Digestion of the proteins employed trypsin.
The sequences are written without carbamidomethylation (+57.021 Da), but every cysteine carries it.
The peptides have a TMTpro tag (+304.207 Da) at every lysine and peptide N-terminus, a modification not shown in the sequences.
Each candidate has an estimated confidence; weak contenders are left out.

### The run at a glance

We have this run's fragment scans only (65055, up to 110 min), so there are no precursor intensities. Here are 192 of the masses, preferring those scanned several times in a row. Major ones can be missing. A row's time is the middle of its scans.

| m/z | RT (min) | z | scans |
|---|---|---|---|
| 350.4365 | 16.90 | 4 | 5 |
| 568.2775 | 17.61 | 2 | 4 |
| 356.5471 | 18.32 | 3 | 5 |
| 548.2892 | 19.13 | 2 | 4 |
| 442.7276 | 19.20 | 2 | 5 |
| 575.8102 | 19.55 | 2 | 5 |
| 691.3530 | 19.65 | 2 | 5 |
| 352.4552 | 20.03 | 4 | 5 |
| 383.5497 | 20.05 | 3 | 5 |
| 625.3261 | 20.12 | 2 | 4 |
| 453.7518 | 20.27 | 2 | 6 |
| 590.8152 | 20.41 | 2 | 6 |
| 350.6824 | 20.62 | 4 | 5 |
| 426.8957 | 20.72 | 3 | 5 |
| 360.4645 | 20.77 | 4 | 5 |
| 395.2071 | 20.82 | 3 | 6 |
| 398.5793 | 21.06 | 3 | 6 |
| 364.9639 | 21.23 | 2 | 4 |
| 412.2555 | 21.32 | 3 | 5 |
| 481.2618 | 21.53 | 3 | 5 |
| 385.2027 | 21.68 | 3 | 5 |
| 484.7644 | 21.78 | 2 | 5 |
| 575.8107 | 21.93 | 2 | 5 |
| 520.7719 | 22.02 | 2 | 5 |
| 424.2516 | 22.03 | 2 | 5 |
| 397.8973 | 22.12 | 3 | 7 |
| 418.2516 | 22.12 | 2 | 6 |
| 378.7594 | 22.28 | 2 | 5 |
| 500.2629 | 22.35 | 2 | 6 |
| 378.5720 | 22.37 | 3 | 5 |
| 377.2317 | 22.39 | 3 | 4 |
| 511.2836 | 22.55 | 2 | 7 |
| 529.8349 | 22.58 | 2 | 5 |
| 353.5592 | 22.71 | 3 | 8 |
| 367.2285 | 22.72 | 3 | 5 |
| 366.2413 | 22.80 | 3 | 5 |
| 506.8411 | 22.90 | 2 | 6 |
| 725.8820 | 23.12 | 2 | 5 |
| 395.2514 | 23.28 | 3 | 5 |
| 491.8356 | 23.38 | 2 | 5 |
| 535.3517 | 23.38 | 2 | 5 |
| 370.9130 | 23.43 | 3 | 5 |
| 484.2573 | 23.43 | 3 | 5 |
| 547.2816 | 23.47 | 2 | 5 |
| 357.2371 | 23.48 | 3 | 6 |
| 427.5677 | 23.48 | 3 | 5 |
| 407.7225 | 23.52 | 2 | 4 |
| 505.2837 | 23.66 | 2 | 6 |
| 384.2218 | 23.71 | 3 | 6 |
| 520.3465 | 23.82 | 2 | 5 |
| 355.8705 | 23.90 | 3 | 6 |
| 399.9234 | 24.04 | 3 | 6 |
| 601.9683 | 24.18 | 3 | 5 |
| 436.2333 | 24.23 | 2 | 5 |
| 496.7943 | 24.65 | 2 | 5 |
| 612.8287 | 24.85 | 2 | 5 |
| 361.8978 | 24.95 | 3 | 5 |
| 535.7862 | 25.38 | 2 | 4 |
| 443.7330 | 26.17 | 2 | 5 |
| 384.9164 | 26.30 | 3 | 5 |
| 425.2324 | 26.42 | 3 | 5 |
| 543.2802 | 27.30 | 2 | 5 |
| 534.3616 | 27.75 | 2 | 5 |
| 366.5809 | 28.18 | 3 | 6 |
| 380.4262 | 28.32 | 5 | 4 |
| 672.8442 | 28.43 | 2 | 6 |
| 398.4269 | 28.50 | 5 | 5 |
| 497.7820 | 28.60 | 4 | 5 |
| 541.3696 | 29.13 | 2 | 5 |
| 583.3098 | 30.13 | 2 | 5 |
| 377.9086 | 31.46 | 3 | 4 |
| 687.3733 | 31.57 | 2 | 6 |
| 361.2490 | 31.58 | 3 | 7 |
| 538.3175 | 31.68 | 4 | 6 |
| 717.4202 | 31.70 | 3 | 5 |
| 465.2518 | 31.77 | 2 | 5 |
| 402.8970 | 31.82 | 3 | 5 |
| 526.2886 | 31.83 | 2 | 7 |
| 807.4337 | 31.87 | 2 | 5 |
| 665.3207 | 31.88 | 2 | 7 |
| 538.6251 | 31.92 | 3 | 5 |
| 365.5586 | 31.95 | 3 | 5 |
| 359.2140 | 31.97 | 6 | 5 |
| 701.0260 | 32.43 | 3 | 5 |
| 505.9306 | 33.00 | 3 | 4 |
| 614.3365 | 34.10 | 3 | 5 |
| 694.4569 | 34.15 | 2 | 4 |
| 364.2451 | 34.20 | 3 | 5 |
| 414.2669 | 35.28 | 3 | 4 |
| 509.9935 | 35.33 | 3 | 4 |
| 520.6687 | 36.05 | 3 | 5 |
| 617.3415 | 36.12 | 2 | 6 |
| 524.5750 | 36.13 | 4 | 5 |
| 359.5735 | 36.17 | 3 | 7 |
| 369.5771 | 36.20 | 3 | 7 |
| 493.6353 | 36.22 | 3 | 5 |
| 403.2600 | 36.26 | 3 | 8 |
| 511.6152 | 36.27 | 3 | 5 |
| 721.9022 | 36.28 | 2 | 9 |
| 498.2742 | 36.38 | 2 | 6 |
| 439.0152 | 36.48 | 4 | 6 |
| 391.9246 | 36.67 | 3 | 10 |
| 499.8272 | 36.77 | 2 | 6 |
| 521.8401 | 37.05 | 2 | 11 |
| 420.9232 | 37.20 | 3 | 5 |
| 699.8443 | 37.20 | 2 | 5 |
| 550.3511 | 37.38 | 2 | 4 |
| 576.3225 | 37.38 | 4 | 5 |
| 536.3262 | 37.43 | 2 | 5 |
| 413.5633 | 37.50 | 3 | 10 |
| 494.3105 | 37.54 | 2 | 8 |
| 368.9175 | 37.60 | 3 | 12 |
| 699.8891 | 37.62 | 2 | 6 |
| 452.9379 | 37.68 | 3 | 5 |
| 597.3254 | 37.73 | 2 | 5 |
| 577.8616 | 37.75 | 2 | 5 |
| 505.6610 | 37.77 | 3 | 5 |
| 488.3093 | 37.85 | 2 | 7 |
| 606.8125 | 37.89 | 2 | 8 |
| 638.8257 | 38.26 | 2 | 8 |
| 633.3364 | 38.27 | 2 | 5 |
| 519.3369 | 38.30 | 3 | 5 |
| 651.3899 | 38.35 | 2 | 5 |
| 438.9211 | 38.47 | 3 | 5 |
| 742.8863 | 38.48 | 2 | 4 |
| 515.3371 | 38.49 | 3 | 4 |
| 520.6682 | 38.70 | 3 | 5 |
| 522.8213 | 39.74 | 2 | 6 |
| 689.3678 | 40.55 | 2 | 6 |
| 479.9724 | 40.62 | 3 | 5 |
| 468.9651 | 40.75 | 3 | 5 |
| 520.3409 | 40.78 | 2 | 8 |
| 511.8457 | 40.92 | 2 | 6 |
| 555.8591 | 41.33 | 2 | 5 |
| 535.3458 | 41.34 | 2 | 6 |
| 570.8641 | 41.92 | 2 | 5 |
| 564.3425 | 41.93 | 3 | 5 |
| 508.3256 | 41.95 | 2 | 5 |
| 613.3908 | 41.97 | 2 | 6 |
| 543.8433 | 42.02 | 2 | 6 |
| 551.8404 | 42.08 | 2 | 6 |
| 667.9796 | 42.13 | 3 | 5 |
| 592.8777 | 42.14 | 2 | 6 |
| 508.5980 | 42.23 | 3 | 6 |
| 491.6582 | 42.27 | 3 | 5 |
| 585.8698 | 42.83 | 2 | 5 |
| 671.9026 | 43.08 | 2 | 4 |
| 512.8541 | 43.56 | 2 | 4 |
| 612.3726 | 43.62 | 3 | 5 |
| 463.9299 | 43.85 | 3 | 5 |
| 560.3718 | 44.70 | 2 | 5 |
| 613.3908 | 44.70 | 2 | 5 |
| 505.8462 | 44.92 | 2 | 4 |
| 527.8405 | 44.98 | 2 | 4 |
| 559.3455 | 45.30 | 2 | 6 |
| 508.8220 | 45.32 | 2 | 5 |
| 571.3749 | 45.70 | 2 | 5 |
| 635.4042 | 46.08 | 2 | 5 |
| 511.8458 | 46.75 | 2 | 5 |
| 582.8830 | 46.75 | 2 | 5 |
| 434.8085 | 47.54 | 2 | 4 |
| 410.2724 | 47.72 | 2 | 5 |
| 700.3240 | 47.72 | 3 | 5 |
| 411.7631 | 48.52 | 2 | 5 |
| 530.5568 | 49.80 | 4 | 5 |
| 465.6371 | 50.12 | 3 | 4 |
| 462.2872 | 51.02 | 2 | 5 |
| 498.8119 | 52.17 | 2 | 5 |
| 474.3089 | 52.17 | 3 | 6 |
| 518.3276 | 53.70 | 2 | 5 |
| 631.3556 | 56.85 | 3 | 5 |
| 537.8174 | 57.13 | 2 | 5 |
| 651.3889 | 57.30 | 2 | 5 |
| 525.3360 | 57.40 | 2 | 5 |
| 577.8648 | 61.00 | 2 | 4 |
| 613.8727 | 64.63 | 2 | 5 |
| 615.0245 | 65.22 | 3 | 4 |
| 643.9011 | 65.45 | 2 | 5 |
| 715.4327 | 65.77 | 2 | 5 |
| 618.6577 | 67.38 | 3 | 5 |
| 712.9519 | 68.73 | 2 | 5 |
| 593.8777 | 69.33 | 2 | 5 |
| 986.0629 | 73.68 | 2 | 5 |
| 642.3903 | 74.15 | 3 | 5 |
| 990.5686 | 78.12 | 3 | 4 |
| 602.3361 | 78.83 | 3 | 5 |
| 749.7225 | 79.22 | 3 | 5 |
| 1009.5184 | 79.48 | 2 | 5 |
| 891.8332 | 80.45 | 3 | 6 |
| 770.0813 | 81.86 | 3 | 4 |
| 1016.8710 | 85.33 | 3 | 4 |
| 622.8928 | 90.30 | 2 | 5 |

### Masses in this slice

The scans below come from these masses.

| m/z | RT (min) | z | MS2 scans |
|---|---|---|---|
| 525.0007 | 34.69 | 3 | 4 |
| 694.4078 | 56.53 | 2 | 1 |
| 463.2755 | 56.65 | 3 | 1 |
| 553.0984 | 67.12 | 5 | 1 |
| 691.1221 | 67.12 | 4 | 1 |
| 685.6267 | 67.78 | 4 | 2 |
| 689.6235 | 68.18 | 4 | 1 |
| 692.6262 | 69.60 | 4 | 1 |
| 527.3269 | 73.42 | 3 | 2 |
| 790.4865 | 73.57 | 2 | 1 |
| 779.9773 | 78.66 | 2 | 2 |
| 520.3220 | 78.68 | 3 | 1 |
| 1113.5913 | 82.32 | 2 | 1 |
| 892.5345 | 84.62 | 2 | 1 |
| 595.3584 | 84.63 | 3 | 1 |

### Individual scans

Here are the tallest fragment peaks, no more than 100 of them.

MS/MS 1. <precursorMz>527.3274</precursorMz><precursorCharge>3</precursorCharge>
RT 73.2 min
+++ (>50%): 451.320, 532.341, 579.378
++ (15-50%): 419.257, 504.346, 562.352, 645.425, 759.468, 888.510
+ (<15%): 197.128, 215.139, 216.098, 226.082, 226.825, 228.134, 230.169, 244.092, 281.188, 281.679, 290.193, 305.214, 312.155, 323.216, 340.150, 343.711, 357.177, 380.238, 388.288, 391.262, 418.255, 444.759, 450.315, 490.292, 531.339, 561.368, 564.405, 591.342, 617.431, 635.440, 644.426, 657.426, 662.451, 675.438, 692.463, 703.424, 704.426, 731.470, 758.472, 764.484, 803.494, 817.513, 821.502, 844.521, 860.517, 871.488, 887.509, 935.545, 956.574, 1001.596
Proposed peptide: NILNELQK, 99%
Peak identities: 216.10: internal-NE-CO | 226.08: internal-NE-H2O | 228.13: internal-LN | 244.09: internal-NE | 281.68: y2-NH3^2 | 290.19: y2^2 | 305.21: intact tag | 357.18: internal-LNE | 391.26: a1 | 419.26: b1 | 451.32: y1 | 504.35: a2 | 532.34: b2 | 561.37: y2-H2O | 562.35: y2-NH3 | 579.38: y2 | 617.43: a3 | 645.43: b3 | 675.44: y3-NH3 | 692.46: y3 | 731.47: a4 | 759.47: b4 | 803.49: y4-H2O | 821.50: y4 | 860.52: a5 | 871.49: b5-NH3 | 888.51: b5 | 935.55: y5 | 1001.60: b6

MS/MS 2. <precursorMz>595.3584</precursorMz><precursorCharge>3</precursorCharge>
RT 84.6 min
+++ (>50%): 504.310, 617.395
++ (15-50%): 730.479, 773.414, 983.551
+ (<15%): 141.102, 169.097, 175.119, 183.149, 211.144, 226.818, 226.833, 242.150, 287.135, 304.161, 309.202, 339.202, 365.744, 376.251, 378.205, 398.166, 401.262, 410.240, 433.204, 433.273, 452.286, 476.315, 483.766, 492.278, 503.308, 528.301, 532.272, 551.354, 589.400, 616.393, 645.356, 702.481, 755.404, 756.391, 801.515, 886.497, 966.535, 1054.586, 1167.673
Proposed peptide: AGALIAPIQIVEER, 99%
Peak identities: 141.10: internal-AP-CO | 169.10: internal-AP | 175.12: y1 | 183.15: internal-PI-CO | 211.14: internal-PI | 242.15: internal-IQ | 287.14: y2-NH3 | 304.16: y2 | 339.20: internal-PIQ | 376.25: b1 | 378.21: y6-H2O^2 | 410.24: internal-APIQ | 433.20: y3 | 433.27: b2 | 452.29: internal-PIQI | 476.32: a3 | 483.77: y8-NH3^2 | 492.28: y8^2 | 504.31: b3 | 532.27: y4 | 551.35: internal-PIQIV | 589.40: a4 | 617.40: b4 | 645.36: y5 | 702.48: a5 | 730.48: b5 | 755.40: y6-H2O | 756.39: y6-NH3 | 773.41: y6 | 801.52: b6 | 886.50: y7 | 983.55: y8 | 1054.59: y9 | 1167.67: y10

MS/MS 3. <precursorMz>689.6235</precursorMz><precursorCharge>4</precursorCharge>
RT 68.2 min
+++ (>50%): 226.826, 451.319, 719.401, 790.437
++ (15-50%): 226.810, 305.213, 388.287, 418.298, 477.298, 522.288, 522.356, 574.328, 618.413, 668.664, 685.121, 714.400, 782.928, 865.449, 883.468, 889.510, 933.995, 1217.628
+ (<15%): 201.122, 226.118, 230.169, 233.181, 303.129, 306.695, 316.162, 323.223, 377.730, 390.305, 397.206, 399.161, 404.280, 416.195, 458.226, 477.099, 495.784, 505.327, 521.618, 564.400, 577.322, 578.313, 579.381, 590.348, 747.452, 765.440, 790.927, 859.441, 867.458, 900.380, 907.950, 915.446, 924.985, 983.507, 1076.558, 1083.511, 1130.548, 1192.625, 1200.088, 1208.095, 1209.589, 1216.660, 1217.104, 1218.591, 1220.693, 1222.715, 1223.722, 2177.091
Proposed peptide: LWDAVTGQH[+15.9949]DKDDQAK, 70%
Peak identities: 305.21: intact tag | 390.31: a1 | 418.30: b1 | 451.32: y1 | 505.33: y2-NH3 | 522.36: y2 | 685.12: prec-H2O^4 | 714.40: y7^2 | 719.40: b3 | 765.44: y4 | 790.44: b4 | 790.93: y8^2 | 883.47: y10^2 | 889.51: b5 | 924.99: y11-H2O^2 | 934.00: y11^2 | 1076.56: y14^2

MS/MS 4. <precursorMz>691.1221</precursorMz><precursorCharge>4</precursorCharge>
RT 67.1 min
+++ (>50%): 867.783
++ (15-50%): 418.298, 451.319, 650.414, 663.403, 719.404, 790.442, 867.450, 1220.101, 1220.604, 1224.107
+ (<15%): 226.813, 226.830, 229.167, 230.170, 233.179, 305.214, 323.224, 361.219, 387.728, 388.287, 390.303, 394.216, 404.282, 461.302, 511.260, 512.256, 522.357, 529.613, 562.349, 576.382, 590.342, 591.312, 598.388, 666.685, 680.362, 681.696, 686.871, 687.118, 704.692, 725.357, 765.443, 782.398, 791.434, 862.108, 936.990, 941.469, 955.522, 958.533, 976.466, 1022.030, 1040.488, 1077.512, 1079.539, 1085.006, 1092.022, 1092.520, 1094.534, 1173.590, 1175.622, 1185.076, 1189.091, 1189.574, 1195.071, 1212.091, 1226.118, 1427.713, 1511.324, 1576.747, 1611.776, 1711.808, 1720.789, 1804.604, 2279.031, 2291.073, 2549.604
Proposed peptide: LWDAVTGQHDKDDQAK with a sodium ion in place of a proton (+21.982 Da); the site is not settled, 90%
Peak identities: 305.21: intact tag | 390.30: a1 | 418.30: b1 | 451.32: y1 | 522.36: y2 | 529.61: y8^3 | 576.38: a2 | 591.31: y10^3 | 650.41: y3 | 681.70: y13^3 | 686.87: prec-NH3^4 | 687.12: prec-NH3^4 M+1 | 704.69: b13^3 | 719.40: b3 | 725.36: b10^2 | 765.44: y4 | 790.44: b4 | 936.99: y11^2 | 1022.03: y13^2

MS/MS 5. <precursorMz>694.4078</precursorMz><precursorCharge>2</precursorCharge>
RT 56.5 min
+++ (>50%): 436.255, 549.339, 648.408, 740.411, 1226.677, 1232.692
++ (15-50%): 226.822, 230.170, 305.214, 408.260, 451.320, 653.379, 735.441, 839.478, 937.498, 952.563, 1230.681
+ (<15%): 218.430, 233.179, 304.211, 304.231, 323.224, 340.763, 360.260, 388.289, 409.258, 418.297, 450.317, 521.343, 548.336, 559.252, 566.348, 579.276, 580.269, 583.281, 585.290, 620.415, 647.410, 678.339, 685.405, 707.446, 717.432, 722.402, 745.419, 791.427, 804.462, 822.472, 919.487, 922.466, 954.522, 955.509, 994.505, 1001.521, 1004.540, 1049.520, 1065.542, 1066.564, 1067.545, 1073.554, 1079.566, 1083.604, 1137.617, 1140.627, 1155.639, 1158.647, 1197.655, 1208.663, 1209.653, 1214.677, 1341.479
Proposed peptide: MLVSSDK, 99%
Peak identities: 305.21: intact tag | 408.26: a1 | 436.26: b1 | 451.32: y1 | 521.34: a2 | 548.34: y2-H2O | 549.34: b2 | 566.35: y2 | 620.42: a3 | 648.41: b3 | 653.38: y3 | 685.41: prec-H2O^2 | 707.45: a4 | 717.43: b4-H2O | 722.40: y4-H2O | 735.44: b4 | 740.41: y4 | 804.46: b5-H2O | 822.47: b5 | 839.48: y5 | 919.49: b6-H2O | 937.50: b6 | 952.56: y6

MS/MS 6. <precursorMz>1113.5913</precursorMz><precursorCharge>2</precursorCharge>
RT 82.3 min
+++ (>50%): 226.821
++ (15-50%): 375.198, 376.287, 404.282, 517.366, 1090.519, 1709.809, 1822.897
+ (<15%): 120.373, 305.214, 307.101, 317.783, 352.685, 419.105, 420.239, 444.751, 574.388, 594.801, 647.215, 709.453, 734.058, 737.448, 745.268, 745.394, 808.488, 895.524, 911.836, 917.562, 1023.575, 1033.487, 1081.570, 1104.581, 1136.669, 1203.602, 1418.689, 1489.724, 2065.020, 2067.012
Proposed peptide: VIGYASQIGPMTLTDAER, 99%
Peak identities: 305.21: intact tag | 375.20: y3 | 376.29: a1 | 404.28: b1 | 517.37: b2 | 574.39: b3 | 709.45: a4 | 737.45: b4 | 808.49: b5 | 895.52: b6 | 1023.58: b7 | 1033.49: y9 | 1090.52: y10 | 1104.58: prec-H2O^2 | 1136.67: b8 | 1203.60: y11 | 1418.69: y13 | 1489.72: y14 | 1709.81: y16 | 1822.90: y17

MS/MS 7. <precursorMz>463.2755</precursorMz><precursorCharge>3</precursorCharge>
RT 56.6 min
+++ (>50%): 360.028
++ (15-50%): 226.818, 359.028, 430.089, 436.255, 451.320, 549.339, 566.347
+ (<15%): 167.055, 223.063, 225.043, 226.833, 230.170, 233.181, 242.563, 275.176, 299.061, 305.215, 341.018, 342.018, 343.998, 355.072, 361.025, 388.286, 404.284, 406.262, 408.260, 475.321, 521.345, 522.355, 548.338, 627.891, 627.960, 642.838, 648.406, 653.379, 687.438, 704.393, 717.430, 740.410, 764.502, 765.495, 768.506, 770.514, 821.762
Same neutral mass as scan 5, in a different charge state and at about the same time. Shared peaks include that scan's b1, b2, b3, y1, y2, y3 and y4.
Proposed peptide: MLVSSDK, 99%
Peak identities: 305.22: intact tag | 408.26: a1 | 436.26: b1 | 451.32: y1 | 521.35: a2 | 548.34: y2-H2O | 549.34: b2 | 566.35: y2 | 648.41: b3 | 653.38: y3 | 717.43: b4-H2O | 740.41: y4

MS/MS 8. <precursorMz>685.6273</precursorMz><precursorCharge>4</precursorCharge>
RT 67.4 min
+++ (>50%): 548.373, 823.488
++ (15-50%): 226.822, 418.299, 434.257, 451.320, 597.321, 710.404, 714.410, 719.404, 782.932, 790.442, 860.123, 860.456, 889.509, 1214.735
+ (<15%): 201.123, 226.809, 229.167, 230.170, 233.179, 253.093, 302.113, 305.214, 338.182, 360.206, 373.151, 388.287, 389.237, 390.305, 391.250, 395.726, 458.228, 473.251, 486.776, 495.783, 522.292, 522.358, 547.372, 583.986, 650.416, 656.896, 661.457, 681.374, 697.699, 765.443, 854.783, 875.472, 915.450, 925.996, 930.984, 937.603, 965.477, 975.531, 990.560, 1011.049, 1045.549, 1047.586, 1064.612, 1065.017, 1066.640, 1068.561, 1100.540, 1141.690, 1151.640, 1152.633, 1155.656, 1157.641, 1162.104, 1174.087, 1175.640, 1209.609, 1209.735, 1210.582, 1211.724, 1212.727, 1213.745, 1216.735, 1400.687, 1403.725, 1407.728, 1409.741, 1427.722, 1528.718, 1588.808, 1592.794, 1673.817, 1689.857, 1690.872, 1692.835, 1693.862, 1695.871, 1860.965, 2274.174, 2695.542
Against scan 4, the neutral mass is about 21.98 Da lighter. The peaks in common include scan 4's b1, b3, b4, y1, y2, y3 and y4. Shifted by that mass, divided by the ion's charge: that scan's y8^3 to 522.29, y10^3 to 583.99, y11^2 to 926.00, y13^2 to 1011.05.
Proposed peptide: LWDAVTGQHDKDDQAK, 99%
Peak identities: 305.21: intact tag | 373.15: internal-WDA | 390.31: a1 | 418.30: b1 | 451.32: y1 | 522.29: y8^3 | 522.36: y2 | 583.99: y10^3 | 650.42: y3 | 656.90: y6^2 | 681.37: prec-NH3^4 | 714.41: y7^2 | 719.40: b3 | 765.44: y4 | 782.93: y8^2 | 790.44: b4 | 875.47: y10^2 | 889.51: b5 | 926.00: y11^2 | 975.53: y12^2 | 990.56: b6 | 1011.05: y13^2 | 1045.55: b13^2 | 1047.59: b7 | 1068.56: y14^2 | 1175.64: b8 | 1427.72: b10

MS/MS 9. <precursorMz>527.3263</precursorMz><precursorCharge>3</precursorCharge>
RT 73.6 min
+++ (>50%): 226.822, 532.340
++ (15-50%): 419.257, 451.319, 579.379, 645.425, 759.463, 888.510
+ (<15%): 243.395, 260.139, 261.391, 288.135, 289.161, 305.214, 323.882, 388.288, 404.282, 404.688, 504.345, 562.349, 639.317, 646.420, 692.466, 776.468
The same precursor as scan 1 and at about the same time. Recurring here: scan 1's b1, b2, b3, b4, b5, y1, y2 and y3.
Proposed peptide: NILNELQK, 99%
Peak identities: 305.21: intact tag | 419.26: b1 | 451.32: y1 | 504.35: a2 | 532.34: b2 | 562.35: y2-NH3 | 579.38: y2 | 645.43: b3 | 692.47: y3 | 759.46: b4 | 888.51: b5

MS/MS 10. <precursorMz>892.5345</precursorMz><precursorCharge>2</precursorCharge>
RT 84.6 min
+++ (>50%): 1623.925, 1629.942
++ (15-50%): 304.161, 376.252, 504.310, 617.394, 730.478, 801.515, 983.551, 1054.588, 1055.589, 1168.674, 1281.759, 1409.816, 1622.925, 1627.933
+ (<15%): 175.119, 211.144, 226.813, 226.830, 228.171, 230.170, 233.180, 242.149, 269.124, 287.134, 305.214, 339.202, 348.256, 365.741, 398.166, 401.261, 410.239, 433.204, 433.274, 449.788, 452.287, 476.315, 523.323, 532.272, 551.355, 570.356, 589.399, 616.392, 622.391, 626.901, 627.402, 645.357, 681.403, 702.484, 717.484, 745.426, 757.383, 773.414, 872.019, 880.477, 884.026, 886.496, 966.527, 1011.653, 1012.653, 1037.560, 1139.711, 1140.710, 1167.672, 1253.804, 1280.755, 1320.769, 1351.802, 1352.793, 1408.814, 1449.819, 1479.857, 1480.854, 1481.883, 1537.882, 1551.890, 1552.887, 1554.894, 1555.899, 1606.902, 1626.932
Same neutral mass as scan 2, in a different charge state and at about the same time. Shared peaks include scan 2's y3, y4, y5, y6, y7, y8, y9 and y10.
Proposed peptide: AGALIAPIQIVEER, 99%
Peak identities: 175.12: y1 | 242.15: internal-GAL | 287.13: y2-NH3 | 304.16: y2 | 305.21: intact tag | 339.20: internal-PIQ | 348.26: a1 | 376.25: b1 | 410.24: internal-APIQ | 433.20: y3 | 433.27: b2 | 452.29: internal-PIQI | 476.32: a3 | 504.31: b3 | 532.27: y4 | 551.36: internal-PIQIV | 589.40: a4 | 617.39: b4 | 645.36: y5 | 702.48: a5 | 730.48: b5 | 773.41: y6 | 801.52: b6 | 884.03: prec-NH3^2 | 886.50: y7 | 966.53: y8-NH3 | 983.55: y8 | 1011.65: b8 | 1037.56: y9-NH3 | 1054.59: y9 | 1055.59: y9 M+1 | 1139.71: b9 | 1140.71: b9 M+1 | 1167.67: y10 | 1280.76: y11 | 1351.80: y12 | 1408.81: y13

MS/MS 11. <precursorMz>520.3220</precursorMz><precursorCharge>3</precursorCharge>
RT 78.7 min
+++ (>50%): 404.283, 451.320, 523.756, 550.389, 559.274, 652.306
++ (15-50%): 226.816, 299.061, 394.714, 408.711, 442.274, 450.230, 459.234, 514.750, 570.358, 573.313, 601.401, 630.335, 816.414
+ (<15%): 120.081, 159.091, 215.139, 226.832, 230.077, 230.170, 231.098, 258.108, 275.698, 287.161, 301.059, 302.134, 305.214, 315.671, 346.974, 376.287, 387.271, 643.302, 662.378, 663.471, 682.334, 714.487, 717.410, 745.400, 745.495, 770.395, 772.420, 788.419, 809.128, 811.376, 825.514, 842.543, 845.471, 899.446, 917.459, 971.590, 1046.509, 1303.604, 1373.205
Proposed peptide: VPSEQLTLLVR, 99%
Peak identities: 305.21: intact tag | 376.29: a1 | 387.27: y3 | 404.28: b1 | 570.36: b3-H2O | 601.40: y5 | 714.49: y6 | 717.41: b4 | 825.51: y7-NH3 | 842.54: y7 | 845.47: b5 | 971.59: y8
Looks chimeric with: HMGWTEAADLIVK (4+, m/z 520.54): 451.32: y1 | 550.39: y2 | 573.31: b2 | 630.34: b3 | 663.47: y3 | 816.41: b4 | 917.46: b5 | 1046.51: b6 | 1303.60: b9

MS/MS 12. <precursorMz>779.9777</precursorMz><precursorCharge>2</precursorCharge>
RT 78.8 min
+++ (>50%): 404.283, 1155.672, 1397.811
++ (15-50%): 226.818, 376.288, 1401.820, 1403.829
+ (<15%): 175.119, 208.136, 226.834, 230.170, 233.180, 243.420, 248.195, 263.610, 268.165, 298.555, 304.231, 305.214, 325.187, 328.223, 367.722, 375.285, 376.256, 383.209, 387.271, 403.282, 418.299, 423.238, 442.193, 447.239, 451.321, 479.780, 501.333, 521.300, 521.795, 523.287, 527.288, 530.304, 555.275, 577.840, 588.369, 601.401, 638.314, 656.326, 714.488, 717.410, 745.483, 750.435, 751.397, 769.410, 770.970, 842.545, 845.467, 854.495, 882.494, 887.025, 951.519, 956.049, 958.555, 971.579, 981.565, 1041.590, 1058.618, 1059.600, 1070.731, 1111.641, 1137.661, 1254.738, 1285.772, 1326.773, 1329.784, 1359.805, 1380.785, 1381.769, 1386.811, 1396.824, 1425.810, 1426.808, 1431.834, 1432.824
Same neutral mass as scan 11, at another charge and at about the same time. Recurring here: that scan's b1, b4, b5, y3, y5, y6, y7 and y8.
Proposed peptide: VPSEQLTLLVR, 99%
Peak identities: 175.12: y1 | 305.21: intact tag | 328.22: internal-LTL | 376.29: a1 | 387.27: y3 | 404.28: b1 | 442.19: internal-PSEQ | 501.33: b2 | 521.30: y9-NH3^2 | 555.28: internal-PSEQL | 588.37: b3 | 601.40: y5 | 656.33: internal-PSEQLT | 714.49: y6 | 717.41: b4 | 770.97: prec-H2O^2 | 842.55: y7 | 845.47: b5 | 958.56: b6 | 971.58: y8 | 1041.59: b7-H2O | 1058.62: y9 | 1059.60: b7 | 1137.66: y10-H2O | 1155.67: y10 | 1285.77: b9

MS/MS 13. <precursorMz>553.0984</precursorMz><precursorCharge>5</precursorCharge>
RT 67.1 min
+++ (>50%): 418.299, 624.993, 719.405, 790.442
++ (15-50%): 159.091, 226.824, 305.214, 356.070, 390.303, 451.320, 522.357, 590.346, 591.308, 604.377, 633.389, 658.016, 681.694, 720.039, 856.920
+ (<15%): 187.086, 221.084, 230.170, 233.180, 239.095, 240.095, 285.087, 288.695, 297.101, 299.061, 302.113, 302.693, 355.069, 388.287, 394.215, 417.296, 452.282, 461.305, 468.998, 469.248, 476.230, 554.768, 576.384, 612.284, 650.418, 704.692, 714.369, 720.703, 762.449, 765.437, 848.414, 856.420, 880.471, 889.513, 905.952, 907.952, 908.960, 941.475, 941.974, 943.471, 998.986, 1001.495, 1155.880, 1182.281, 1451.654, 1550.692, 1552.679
The same neutral mass as scan 4, in a different charge state and at about the same time. A modification may sit on another residue here, which would move the fragments between the two sites. The peaks in common include scan 4's b4, b13^3, y1, y2, y3, y4, y10^3 and y13^3.
Proposed peptide: LWDAVTGQHDKDDQAK with a sodium ion in place of a proton (+21.982 Da) (unlocalised), 90%
Peak identities: 159.09: imm(W) | 302.11: internal-WD | 305.21: intact tag | 390.30: a1 | 418.30: b1 | 451.32: y1 | 522.36: y2 | 576.38: a2 | 591.31: y10^3 | 604.38: b2 | 624.99: y11^3 | 633.39: y3-NH3 | 650.42: y3 | 658.02: y12^3 | 681.69: y13^3 | 704.69: b13^3 | 714.37: b10^2 | 719.41: b3 | 720.04: y14^3 | 762.45: a4 | 765.44: y4 | 790.44: b4 | 889.51: b5

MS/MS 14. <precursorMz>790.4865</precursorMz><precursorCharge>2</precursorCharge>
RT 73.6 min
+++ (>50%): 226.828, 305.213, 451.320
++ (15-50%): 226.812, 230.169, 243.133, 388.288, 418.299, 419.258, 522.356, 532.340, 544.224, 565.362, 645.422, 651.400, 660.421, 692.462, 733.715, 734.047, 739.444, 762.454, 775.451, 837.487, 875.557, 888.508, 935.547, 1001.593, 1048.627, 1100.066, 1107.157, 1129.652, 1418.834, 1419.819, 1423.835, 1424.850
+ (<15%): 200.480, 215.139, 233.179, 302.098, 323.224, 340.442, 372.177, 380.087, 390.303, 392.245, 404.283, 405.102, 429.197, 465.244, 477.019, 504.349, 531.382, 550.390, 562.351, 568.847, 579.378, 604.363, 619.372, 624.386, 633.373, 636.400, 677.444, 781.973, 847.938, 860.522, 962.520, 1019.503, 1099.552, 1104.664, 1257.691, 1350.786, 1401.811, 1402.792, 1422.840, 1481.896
Same neutral mass as scan 9, in a different charge state and at about the same time. Recurring here: scan 9's b1, b2, b3, b5, y1, y2 and y3.
Proposed peptide: NILNELQK, 99%
Peak identities: 305.21: intact tag | 419.26: b1 | 451.32: y1 | 504.35: a2 | 532.34: b2 | 562.35: y2-NH3 | 579.38: y2 | 645.42: b3 | 692.46: y3 | 781.97: prec-NH3^2 | 888.51: b5 | 935.55: y5 | 1001.59: b6 | 1048.63: y6 | 1129.65: b7

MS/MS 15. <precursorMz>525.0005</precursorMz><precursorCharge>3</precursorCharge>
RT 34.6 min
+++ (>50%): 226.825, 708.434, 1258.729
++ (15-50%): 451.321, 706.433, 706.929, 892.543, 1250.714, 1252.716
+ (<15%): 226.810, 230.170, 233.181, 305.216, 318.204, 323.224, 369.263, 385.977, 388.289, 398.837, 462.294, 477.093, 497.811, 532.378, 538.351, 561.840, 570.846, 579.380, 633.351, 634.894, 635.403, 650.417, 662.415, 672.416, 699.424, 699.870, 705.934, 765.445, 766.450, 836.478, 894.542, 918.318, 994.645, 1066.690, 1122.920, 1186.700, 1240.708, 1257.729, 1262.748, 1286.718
Proposed peptide: KAGEGAK, 90%; else AKDAGAK, 5%
More than one sequence is compatible with the scan.
Peak identities (best match): 305.22: intact tag | 369.26: b1^2 | 451.32: y1 | 497.81: b4^2 | 561.84: b6^2 | 579.38: y3 | 708.43: y4 | 765.45: y5 | 836.48: y6

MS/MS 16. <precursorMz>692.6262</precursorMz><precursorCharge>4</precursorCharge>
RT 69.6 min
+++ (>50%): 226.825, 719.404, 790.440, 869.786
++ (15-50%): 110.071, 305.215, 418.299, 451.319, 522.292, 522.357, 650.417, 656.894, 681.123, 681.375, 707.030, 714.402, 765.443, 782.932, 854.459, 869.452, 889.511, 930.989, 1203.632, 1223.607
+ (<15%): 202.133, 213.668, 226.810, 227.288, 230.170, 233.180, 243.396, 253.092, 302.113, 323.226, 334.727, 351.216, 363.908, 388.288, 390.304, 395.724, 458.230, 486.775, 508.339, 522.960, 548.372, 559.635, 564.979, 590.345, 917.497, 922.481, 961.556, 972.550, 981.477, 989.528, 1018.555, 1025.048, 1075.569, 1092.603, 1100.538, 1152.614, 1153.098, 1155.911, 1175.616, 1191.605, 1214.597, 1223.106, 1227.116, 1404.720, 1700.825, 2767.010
Against scan 8, the neutral mass is about 28.00 Da heavier. The peaks in common include scan 8's y1, y2, y3, y4, y6^2, y7^2, y8^2 and y8^3. Moved by the same mass, divided by the ion's charge: that scan's b6 to 1018.56, b7 to 1075.57, b8 to 1203.63, y12^2 to 989.53, y13^2 to 1025.05.
Proposed peptide: LWDAVT[+27.9949]GQHDKDDQAK, 90%
Peak identities: 110.07: imm(H) | 253.09: internal-HD | 302.11: internal-WD | 305.22: intact tag | 390.30: a1 | 418.30: b1 | 451.32: y1 | 522.29: y8^3 | 522.36: y2 | 564.98: y9^3 | 650.42: y3 | 656.89: y6^2 | 714.40: y7^2 | 719.40: b3 | 765.44: y4 | 782.93: y8^2 | 790.44: b4 | 889.51: b5 | 930.99: y11-H2O^2 | 989.53: y12^2 | 1018.56: b6 | 1025.05: y13^2 | 1075.57: b7 | 1203.63: b8

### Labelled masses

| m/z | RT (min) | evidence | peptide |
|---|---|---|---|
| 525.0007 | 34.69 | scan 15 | KAGEGAK |
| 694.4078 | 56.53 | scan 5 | MLVSSDK |
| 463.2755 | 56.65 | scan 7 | MLVSSDK |
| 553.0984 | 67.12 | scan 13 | LWDAVTGQHDKDDQAK, carrying a sodium ion in place of a proton (+21.982 Da) at an undetermined site |
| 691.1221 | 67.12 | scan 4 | LWDAVTGQHDKDDQAK with a sodium ion in place of a proton (+21.982 Da); the site is not settled |
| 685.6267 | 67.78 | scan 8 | LWDAVTGQHDKDDQAK |
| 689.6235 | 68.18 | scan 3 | LWDAVTGQH[+15.9949]DKDDQAK (uncertain) |
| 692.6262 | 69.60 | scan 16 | LWDAVT[+27.9949]GQHDKDDQAK |
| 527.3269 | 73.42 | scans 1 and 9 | NILNELQK |
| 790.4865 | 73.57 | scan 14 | NILNELQK |
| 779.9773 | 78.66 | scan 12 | VPSEQLTLLVR |
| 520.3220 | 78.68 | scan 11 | VPSEQLTLLVR |
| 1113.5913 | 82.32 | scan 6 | VIGYASQIGPMTLTDAER |
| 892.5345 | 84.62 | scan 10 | AGALIAPIQIVEER |
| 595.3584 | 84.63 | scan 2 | AGALIAPIQIVEER |